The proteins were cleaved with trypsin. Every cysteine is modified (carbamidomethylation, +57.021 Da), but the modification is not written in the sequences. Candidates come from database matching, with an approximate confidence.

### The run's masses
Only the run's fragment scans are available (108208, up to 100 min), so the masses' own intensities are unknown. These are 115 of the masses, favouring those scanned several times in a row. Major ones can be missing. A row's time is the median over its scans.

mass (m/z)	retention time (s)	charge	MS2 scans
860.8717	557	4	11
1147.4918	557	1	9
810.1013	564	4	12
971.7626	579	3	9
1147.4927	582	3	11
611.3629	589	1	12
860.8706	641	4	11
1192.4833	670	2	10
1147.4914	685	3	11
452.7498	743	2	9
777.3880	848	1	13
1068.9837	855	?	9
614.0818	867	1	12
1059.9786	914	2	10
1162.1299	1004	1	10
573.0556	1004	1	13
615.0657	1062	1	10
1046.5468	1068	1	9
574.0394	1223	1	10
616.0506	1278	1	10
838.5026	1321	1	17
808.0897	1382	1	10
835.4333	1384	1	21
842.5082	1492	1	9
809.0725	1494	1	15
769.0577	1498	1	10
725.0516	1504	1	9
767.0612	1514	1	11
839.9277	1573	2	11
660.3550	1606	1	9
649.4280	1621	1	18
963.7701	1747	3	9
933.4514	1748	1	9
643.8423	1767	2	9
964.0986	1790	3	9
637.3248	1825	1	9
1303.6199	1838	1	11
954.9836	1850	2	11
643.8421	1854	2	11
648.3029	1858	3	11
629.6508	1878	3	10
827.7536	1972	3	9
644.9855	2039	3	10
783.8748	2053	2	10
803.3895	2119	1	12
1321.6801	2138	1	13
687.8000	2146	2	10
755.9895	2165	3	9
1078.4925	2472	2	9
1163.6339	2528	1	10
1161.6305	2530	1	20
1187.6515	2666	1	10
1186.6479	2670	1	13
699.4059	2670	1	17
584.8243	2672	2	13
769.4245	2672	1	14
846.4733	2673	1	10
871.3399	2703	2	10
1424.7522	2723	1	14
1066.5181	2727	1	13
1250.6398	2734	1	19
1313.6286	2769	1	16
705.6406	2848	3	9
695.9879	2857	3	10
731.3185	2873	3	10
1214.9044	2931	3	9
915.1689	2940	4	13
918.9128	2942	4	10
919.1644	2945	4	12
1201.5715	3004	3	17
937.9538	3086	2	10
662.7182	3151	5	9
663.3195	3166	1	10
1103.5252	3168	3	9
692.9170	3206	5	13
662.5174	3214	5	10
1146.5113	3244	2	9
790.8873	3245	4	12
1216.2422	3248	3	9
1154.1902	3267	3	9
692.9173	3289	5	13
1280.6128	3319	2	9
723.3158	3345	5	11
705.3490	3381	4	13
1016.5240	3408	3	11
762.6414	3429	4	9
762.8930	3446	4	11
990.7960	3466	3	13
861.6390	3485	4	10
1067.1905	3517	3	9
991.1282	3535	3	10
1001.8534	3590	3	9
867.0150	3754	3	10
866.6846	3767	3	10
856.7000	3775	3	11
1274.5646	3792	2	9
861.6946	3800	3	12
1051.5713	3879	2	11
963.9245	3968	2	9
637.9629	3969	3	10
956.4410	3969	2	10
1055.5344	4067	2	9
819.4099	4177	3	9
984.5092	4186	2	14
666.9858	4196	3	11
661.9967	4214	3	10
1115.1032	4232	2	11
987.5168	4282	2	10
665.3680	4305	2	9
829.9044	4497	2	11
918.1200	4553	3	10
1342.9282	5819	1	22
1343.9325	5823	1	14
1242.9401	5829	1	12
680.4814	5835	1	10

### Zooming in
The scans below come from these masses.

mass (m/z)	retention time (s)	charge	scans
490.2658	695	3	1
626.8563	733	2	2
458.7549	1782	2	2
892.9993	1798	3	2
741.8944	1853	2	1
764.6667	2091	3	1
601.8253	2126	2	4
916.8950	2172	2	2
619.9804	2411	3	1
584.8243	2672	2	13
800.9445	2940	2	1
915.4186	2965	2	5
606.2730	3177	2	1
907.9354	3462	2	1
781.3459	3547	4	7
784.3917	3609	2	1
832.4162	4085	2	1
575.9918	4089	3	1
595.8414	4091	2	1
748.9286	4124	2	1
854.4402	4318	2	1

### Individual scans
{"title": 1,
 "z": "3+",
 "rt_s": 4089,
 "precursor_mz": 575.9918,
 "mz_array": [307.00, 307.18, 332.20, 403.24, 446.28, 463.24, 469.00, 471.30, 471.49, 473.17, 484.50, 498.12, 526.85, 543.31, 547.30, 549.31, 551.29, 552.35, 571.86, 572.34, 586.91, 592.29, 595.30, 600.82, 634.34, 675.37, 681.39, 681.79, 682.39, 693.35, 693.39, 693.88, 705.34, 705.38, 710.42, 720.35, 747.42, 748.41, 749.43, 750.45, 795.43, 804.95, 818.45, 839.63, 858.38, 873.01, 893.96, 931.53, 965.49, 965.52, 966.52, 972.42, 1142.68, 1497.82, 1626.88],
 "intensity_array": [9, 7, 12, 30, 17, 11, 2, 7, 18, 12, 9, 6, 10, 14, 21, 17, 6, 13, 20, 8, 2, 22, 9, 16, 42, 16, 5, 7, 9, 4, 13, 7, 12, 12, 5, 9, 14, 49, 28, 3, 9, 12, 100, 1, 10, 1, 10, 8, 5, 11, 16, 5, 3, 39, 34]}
Proposed sequence: VELENPLILICEKR [90%]
Ions assigned: y4+ (592.29); y5+ (705.38); y12++ (749.43); b7+ (795.43); y13-H2O++ (804.95); y6+ (818.45); y7+ (931.53); y12+ (1497.82); y13+ (1626.88)

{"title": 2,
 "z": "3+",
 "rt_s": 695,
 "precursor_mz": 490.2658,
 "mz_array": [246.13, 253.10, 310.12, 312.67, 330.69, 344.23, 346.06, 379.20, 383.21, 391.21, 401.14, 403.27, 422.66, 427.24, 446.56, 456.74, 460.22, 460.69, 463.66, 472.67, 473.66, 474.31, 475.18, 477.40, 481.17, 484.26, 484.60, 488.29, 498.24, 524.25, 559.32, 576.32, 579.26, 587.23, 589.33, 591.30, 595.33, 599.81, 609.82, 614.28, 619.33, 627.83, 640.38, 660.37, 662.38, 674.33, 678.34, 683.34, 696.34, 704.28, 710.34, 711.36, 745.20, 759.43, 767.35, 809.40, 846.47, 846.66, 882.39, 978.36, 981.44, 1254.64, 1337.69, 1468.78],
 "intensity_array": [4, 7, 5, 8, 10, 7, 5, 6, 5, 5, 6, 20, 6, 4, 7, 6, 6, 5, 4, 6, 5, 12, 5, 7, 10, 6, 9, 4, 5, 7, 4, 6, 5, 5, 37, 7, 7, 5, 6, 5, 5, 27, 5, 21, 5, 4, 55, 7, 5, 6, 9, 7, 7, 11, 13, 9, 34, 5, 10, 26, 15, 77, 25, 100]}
Proposed sequence: LTGDHVSVADAAGKK [99%]
Ions assigned: internal-GDH (310.12); y7++ (330.69); y4+ (403.27); y5+ (474.31); precursor-H2O+++ (484.26); precursor-NH3+++ (484.60); b10++ (498.24); b5+ (524.25); y6+ (589.33); y13++ (627.83); y7+ (660.37); y14++ (678.34); b7+ (710.34); y8+ (759.43); b8+ (809.40); y9+ (846.47); y13+ (1254.64); y14-H2O+ (1337.69)

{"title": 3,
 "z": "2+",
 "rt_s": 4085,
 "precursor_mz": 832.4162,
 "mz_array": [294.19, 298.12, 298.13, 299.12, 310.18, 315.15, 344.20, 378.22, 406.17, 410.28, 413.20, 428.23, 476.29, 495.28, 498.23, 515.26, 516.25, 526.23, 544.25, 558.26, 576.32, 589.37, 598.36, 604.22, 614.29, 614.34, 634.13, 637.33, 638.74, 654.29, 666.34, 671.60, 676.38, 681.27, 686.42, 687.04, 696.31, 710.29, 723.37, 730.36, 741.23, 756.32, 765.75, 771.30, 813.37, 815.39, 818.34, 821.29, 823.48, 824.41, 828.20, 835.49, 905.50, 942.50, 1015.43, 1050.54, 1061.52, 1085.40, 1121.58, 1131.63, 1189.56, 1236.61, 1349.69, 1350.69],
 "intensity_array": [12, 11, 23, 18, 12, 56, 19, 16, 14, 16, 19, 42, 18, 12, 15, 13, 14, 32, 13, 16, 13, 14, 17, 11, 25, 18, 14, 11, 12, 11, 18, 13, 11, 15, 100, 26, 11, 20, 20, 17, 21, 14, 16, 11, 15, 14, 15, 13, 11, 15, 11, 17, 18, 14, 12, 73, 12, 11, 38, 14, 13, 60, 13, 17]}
Proposed sequence: WQIDAGCFPLVTTR [99%]
Ions assigned: b2-NH3+ (298.12); b2+ (315.15); b3+ (428.23); y4+ (476.29); b4-NH3+ (526.23); y5+ (589.37); b5+ (614.29); b6-NH3+ (654.29); y12-H2O++ (666.34); y6+ (686.42); y13-H2O++ (730.36); y9+ (1050.54); y10+ (1121.58); y11+ (1236.61); y12+ (1349.69); y12+ M+1 (1350.69)

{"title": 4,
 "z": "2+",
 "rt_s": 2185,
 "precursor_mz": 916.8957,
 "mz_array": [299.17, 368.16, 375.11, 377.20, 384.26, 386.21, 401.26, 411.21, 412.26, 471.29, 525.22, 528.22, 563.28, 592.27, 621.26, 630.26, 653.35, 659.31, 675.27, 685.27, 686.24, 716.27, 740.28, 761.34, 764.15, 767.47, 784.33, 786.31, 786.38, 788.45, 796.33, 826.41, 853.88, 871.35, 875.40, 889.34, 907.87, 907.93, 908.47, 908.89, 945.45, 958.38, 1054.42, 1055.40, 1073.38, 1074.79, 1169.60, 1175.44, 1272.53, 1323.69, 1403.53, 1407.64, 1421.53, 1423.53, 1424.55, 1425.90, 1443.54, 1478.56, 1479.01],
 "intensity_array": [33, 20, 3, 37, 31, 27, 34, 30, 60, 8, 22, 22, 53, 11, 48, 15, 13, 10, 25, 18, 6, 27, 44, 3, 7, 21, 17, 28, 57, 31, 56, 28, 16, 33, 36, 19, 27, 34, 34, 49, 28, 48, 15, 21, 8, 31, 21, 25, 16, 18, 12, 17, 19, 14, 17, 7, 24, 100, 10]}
Proposed sequence: AGLIGSCTN(+0.98)SSYEDMAR [95%]
Ions assigned: y3+ (377.20); b5+ (412.26); y5+ (621.26); b7+ (659.31); y6+ (784.33); y14++ (796.33); y7+ (871.35); b9+ (875.40); y8+ (958.38); y9-H2O+ (1055.40); y12-H2O+ (1403.53); y12+ (1421.53); y13+ (1478.56)

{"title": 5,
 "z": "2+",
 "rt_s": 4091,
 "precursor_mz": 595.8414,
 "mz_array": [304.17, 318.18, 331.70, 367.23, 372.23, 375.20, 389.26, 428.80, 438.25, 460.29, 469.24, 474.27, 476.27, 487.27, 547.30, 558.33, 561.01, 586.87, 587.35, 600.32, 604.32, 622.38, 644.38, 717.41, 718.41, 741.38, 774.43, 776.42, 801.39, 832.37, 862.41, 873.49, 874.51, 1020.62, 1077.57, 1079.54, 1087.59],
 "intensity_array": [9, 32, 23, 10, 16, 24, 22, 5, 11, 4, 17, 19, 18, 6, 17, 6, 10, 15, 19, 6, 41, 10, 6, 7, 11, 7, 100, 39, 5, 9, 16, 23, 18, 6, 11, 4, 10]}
Proposed sequence: IGFVGLGAMGLR [99%]
Ions assigned: b3+ (318.18); b5+ (474.27); y4+ (476.27); y5+ (547.30); b6+ (587.35); y6+ (604.32); b7+ (644.38); y7+ (717.41); y8+ (774.43); y9+ (873.49); y11+ (1077.57)

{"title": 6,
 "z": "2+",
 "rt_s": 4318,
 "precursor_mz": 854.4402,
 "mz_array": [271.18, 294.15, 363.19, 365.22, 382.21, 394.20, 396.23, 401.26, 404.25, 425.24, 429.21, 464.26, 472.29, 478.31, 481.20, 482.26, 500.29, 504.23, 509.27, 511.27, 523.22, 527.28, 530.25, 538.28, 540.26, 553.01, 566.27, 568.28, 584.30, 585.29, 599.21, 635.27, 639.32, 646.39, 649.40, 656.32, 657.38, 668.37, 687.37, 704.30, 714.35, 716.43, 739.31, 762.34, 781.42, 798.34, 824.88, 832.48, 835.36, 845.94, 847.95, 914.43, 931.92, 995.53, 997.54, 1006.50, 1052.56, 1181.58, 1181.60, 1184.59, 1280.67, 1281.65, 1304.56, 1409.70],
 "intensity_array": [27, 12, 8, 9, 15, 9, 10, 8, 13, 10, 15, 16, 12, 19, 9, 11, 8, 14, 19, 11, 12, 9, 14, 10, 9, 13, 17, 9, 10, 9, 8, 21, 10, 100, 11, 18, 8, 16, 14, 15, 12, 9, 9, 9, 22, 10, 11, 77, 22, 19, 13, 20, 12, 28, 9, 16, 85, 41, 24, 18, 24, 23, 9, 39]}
Proposed sequence: AAGVEVEGYWPALFAK [99%]
Ions assigned: y3+ (365.22); y4+ (478.31); internal-PALFA (500.29); b6-H2O+ (509.27); b6+ (527.28); y6+ (646.39); b7+ (656.32); y7+ (832.48); precursor-NH3++ (845.94); y8+ (995.53); y9+ (1052.56); y10+ (1181.60); y11+ (1280.67); y12+ (1409.70)

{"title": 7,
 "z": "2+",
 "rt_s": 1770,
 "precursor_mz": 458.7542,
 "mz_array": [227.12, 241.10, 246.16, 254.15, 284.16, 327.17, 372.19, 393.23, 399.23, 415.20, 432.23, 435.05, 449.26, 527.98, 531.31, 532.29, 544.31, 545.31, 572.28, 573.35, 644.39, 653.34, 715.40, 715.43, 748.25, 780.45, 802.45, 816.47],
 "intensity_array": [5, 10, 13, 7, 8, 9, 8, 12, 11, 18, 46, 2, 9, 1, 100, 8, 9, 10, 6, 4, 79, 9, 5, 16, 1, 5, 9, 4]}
Proposed sequence: GGSAIVWAR [99%]
Ions assigned: y3-NH3+ (415.20); y3+ (432.23); y4+ (531.31); y5+ (644.39); b7-H2O+ (653.34); y6+ (715.43); y7+ (802.45)

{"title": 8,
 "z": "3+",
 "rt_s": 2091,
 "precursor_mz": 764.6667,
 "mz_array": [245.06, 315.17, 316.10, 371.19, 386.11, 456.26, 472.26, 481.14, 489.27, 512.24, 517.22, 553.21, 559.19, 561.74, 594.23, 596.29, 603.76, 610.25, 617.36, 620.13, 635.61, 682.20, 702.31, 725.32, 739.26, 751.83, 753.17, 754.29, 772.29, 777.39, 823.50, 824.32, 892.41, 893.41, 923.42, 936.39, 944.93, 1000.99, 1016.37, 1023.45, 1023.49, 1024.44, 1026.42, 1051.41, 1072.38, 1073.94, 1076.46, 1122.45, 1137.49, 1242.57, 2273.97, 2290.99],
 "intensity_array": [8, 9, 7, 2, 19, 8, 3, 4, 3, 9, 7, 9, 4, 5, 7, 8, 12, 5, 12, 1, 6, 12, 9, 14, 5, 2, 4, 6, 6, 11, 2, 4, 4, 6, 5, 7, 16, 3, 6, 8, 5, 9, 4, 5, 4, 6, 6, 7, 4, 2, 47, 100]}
Proposed sequence: EGGCEKEFNAFMDCGVKGEK [90%]
Ions assigned: y3-H2O+ (315.17); b4-H2O+ (386.11); y9++ (512.24); b10-NH3++ (553.21); b10++ (561.74); y6+ (617.36); y13++ (751.83); b7-H2O+ (772.29); y7+ (777.39); y8+ (892.41); y16++ (944.93); y9+ (1023.45); b9+ (1051.41); b10+ (1122.45)

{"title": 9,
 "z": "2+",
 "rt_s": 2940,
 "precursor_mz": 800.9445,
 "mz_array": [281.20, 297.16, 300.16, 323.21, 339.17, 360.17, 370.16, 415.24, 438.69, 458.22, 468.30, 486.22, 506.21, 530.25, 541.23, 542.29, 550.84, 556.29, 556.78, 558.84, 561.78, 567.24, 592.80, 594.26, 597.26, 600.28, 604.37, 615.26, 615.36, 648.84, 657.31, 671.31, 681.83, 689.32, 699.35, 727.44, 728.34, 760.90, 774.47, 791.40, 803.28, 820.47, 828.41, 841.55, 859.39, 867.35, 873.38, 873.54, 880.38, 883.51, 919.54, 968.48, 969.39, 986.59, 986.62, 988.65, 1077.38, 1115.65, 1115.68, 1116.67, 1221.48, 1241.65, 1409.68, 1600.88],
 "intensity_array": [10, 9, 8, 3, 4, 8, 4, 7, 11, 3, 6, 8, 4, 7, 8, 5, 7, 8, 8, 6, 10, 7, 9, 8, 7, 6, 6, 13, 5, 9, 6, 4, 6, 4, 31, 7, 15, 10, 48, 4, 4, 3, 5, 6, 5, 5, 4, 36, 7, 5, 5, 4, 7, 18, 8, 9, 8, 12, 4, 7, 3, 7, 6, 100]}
Proposed sequence: AGEDIEIVGLKDTIK [90%]
Ions assigned: a5+ (458.22); b5+ (486.22); b6-H2O+ (597.26); y5+ (604.37); b6+ (615.26); b7+ (728.34); y7+ (774.47); y8+ (873.54); y9+ (986.62); y10+ (1115.68); precursor+ (1600.88)

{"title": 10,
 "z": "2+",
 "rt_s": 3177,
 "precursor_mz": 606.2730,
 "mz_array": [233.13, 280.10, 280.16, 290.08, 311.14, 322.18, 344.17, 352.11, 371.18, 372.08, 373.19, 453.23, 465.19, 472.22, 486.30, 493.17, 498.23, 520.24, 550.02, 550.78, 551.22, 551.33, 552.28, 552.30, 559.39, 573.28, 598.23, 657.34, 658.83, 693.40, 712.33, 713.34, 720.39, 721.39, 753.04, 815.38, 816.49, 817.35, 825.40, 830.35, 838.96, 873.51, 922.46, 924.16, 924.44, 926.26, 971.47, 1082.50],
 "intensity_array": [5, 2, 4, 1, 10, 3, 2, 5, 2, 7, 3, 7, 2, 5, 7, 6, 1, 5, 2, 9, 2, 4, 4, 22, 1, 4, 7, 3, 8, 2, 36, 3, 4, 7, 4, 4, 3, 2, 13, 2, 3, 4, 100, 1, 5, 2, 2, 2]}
Proposed sequence: ECPICVMFR [99%]
Ions assigned: b2+ (290.08); y2+ (322.18); internal-ICV (373.19); y3+ (453.23); y4+ (552.30); y5+ (712.33); y6+ (825.40); y7+ (922.46); y8+ (1082.50)

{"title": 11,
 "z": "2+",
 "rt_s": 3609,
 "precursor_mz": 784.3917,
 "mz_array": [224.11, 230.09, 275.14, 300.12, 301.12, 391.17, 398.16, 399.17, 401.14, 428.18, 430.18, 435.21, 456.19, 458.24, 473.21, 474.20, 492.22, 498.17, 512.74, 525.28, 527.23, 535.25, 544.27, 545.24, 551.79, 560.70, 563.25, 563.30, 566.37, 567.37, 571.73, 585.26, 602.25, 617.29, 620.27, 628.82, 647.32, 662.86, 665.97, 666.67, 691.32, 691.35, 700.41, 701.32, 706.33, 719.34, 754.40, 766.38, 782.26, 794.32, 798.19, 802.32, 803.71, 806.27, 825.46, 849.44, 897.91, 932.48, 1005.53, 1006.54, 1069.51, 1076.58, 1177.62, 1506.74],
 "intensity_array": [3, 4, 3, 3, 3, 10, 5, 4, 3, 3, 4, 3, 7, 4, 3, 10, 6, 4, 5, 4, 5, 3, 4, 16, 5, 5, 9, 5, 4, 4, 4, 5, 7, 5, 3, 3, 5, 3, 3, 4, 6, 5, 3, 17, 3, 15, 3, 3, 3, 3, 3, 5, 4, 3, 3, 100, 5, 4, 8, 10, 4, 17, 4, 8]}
Proposed sequence: EGGFTAGVPLDTFTR [99%]
Ions assigned: b4+ (391.17); b5-H2O+ (474.20); b5+ (492.22); b6-H2O+ (545.24); b6+ (563.25); b7-H2O+ (602.25); b7+ (620.27); y12++ (662.86); y13++ (691.35); b8-H2O+ (701.32); b8+ (719.34); y7+ (849.44); y9+ (1005.53); y10+ (1076.58); y11+ (1177.62)

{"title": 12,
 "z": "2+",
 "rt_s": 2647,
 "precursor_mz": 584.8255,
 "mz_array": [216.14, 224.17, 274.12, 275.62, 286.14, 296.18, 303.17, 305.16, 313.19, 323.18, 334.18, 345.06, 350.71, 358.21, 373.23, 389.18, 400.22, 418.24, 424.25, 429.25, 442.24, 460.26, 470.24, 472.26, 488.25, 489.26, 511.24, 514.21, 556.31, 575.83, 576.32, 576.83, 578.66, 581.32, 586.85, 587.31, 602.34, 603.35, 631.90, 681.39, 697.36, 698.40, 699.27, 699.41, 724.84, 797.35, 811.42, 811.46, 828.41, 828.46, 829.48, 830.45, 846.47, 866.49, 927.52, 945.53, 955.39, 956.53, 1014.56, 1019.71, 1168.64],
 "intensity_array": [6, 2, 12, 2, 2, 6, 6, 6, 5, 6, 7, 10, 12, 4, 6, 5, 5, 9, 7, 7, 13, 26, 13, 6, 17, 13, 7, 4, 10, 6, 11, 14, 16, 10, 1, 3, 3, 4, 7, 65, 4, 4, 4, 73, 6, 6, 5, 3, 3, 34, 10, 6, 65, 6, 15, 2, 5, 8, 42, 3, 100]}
Proposed sequence: unassigned

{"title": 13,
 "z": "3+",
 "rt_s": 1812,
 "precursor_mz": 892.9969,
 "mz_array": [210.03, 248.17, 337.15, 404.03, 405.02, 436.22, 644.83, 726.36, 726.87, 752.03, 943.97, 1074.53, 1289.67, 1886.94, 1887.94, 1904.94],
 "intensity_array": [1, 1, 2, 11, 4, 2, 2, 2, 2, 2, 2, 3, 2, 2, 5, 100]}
Proposed sequence: no reliable match

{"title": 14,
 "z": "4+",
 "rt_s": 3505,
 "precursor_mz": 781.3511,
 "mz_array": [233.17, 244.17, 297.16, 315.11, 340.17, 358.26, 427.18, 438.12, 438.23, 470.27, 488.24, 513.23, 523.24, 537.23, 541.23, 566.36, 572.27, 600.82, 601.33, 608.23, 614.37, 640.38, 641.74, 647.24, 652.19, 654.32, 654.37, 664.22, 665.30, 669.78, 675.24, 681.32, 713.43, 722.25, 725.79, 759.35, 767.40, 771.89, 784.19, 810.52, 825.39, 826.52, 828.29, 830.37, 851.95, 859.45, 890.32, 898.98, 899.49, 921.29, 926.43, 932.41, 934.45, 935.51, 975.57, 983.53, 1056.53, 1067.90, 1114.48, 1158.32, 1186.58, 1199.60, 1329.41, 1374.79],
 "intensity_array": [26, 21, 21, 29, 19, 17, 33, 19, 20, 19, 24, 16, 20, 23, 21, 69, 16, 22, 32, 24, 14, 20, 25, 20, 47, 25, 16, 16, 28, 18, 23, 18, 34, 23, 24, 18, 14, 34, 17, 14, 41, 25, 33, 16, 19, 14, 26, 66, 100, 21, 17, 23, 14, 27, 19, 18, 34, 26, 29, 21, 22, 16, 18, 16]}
Proposed sequence: no reliable match

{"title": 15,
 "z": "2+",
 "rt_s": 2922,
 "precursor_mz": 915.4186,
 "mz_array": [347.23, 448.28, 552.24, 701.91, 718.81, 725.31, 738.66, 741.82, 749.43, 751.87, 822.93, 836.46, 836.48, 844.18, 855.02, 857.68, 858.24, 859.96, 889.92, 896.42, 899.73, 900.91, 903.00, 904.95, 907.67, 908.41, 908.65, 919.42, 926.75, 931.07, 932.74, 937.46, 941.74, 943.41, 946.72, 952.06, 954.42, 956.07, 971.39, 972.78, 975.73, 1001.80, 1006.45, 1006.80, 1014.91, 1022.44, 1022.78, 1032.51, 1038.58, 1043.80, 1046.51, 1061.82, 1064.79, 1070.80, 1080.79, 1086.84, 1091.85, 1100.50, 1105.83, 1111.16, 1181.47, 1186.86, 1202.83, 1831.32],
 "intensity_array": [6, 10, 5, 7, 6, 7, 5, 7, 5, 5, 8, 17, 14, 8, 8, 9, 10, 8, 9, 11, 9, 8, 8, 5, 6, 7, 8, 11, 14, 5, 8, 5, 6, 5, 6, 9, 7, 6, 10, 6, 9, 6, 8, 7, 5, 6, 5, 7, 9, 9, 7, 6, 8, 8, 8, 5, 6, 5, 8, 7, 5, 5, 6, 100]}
Proposed sequence: not identified

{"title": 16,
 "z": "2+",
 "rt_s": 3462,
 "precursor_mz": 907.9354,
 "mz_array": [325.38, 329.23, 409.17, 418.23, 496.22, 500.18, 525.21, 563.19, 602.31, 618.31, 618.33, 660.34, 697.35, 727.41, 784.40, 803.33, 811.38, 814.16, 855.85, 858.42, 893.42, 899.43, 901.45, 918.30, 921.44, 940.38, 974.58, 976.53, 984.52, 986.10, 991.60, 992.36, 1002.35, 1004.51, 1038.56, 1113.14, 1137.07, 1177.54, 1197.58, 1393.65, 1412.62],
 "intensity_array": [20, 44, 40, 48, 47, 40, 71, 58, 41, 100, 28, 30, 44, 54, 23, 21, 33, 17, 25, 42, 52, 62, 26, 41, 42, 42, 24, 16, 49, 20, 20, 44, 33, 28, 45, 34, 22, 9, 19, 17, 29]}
Proposed sequence: unassigned

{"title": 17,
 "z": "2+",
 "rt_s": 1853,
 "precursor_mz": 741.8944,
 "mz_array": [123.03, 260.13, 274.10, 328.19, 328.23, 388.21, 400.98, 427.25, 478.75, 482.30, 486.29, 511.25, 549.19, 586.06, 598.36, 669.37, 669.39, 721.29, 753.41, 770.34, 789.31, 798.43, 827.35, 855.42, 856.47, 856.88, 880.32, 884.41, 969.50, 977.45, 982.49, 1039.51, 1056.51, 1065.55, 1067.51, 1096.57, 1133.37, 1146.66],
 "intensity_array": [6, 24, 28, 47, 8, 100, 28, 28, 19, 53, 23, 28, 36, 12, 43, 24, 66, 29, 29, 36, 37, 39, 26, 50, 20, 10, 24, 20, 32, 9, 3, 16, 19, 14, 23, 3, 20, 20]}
Proposed sequence: LVDVSNGEAPLPGSK [99%]
Ions assigned: b3+ (328.19); y4+ (388.21); b4+ (427.25); y6+ (598.36); y7+ (669.39); y8+ (798.43); y10+ (969.50); b10+ (982.49); y11-NH3+ (1039.51); y11+ (1056.51)

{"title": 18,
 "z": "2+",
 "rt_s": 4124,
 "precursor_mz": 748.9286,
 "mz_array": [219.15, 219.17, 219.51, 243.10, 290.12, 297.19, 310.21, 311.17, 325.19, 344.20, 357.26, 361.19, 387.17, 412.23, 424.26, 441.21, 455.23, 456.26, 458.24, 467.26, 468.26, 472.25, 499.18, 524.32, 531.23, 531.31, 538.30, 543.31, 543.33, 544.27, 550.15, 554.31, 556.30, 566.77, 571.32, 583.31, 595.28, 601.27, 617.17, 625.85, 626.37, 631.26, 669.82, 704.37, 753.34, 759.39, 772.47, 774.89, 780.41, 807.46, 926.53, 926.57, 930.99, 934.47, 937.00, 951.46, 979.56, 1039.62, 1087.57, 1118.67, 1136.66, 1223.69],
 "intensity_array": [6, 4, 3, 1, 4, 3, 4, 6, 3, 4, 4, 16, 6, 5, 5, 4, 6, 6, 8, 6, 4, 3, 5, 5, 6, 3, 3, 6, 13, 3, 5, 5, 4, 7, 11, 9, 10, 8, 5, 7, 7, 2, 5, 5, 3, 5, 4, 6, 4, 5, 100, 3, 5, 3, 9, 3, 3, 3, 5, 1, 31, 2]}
Proposed sequence: VFNPIPGLQAAIEK [90%]
Ions assigned: internal-NPI (325.19); b3+ (361.19); b4-NH3+ (441.21); b4+ (458.24); internal-PGLQA (467.26); internal-FNPI (472.25); y5+ (531.31); internal-PGLQAA (538.30); a5+ (543.33); b5-NH3+ (554.31); b5+ (571.32); y12++ (625.85); y7+ (772.47); y9+ (926.53); y10+ (1039.62); y11-H2O+ (1118.67); y11+ (1136.66)

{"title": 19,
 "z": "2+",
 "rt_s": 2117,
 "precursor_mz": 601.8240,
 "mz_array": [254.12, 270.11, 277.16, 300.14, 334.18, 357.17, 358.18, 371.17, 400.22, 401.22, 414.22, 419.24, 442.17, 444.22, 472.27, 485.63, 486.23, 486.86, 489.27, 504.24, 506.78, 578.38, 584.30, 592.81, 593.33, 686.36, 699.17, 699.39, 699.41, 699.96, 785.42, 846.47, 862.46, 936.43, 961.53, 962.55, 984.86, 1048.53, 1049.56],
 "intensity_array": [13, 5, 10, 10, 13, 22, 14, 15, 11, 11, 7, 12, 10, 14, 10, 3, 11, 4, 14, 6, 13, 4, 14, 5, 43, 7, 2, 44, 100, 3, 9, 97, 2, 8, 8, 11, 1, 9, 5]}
Proposed sequence: GP(+15.99)SVFPLAPSSK [30%]
Ions assigned: internal-SVF (334.18); b4+ (357.17); y4-H2O+ (400.22); b5-H2O+ (486.23); y5+ (489.27); b5+ (504.24); y7+ (699.41); b8+ (785.42); y8+ (846.47)

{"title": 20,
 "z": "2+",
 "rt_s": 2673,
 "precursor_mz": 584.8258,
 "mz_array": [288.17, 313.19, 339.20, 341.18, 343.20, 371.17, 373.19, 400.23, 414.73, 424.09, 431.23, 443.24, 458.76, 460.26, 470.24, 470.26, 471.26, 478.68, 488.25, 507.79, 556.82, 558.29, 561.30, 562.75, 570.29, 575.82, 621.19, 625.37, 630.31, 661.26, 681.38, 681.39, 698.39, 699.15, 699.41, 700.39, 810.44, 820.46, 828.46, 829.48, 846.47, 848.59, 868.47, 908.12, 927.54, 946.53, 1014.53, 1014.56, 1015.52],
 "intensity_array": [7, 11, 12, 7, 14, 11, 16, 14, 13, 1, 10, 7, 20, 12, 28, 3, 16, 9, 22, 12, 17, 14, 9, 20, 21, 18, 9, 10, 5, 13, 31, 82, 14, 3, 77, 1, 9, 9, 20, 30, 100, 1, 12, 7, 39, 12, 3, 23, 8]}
Proposed sequence: GPSVFPLAPS(-18.01)SK [20%] / GPSVFPLAPSS(-18.01)K [20%]
These differ only in where the modification sits.
Ions assigned, assuming the first: a4+ (313.19); b4+ (341.18); y8++ (414.73); a5+ (460.26); b5-H2O+ (470.24); y5+ (471.26); b5+ (488.25); y10++ (507.79); precursor-H2O++ (575.82); y7+ (681.39); b7+ (698.39); y8-H2O+ (810.44); y8+ (828.46); y9+ (927.54); y10+ (1014.56)

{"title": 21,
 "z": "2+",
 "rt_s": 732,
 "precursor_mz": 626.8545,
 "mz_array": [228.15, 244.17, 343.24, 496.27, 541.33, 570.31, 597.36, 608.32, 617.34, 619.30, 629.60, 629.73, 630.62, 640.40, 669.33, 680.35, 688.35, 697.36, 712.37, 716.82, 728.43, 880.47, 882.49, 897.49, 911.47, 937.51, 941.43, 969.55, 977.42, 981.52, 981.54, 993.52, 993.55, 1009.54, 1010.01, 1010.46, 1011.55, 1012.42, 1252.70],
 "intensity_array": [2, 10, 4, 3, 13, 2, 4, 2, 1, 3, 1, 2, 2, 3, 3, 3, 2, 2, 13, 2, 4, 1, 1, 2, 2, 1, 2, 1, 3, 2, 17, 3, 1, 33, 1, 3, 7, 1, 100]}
Proposed sequence: LQAAGRDPTVPK [99%]
Ions assigned: y2+ (244.17); y3+ (343.24); b10-H2O++ (496.27); y5+ (541.33); y11++ (570.31); b6+ (597.36); b7+ (712.37); a10+ (981.54); y10-H2O+ (993.55); b10+ (1009.54); y10+ (1011.55); precursor+ (1252.70)

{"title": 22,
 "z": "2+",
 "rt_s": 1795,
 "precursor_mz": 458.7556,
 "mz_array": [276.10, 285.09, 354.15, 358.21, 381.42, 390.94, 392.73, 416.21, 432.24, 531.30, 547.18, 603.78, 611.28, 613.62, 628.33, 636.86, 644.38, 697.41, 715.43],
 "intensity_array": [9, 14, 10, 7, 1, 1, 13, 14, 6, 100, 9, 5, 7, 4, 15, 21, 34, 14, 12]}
The same precursor as scan 7 and at about the same time. The peaks in common include scan 7's y3+, y4+, y5+ and y6+.
Proposed sequence: GGSAIVWAR [98%]
Ions assigned: y7-H2O++ (392.73); y3+ (432.24); y4+ (531.30); y5+ (644.38); y6+ (715.43)

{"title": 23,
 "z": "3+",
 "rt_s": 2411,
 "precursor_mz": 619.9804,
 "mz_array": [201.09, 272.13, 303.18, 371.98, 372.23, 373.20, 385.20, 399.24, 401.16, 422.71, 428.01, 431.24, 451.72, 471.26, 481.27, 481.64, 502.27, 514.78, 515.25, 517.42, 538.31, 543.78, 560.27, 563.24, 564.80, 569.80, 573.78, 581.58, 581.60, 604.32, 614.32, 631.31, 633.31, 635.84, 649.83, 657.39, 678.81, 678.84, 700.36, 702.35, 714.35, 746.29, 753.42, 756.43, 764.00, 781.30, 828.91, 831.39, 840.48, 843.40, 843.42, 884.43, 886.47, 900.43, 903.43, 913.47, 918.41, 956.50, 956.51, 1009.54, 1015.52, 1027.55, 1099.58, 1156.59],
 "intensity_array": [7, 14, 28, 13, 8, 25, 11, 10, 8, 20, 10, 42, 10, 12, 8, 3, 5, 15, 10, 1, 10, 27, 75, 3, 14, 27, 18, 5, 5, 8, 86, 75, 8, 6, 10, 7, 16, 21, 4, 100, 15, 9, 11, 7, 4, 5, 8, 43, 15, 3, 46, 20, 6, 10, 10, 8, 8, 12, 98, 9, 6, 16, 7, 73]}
Proposed sequence: AAEEKTAAALAEAAEGAAGR [99%]
Ions assigned: b3+ (272.13); y3+ (303.18); internal-KTAA (372.23); b4+ (401.16); y5+ (431.24); y10++ (451.72); y12++ (543.78); y6+ (560.27); b13++ (614.32); y7+ (631.31); b14++ (649.83); y8+ (702.35); b15++ (714.35); y9+ (831.39); b9+ (843.42); y10-H2O+ (884.43); b10+ (956.51); b11-H2O+ (1009.54); y11+ (1015.52); b11+ (1027.55); b12+ (1156.59)

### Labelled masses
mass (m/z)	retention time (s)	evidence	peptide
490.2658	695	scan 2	LTGDHVSVADAAGKK
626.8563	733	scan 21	LQAAGRDPTVPK
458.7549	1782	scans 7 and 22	GGSAIVWAR
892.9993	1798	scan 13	no label
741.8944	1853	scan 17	LVDVSNGEAPLPGSK
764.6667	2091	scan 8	EGGCEKEFNAFMDCGVKGEK
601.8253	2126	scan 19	GP(+15.99)SVFPLAPSSK (only a guess)
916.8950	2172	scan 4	AGLIGSCTN(+0.98)SSYEDMAR
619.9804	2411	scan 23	AAEEKTAAALAEAAEGAAGR
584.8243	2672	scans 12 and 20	GPSVFPLAPS(-18.01)SK (only a guess)
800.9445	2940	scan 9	AGEDIEIVGLKDTIK
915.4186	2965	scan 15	no label
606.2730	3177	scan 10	ECPICVMFR
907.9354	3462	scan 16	no label
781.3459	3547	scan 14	no label
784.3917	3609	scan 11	EGGFTAGVPLDTFTR
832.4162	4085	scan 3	WQIDAGCFPLVTTR
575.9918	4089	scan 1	VELENPLILICEKR
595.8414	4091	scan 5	IGFVGLGAMGLR
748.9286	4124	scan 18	VFNPIPGLQAAIEK
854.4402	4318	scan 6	AAGVEVEGYWPALFAK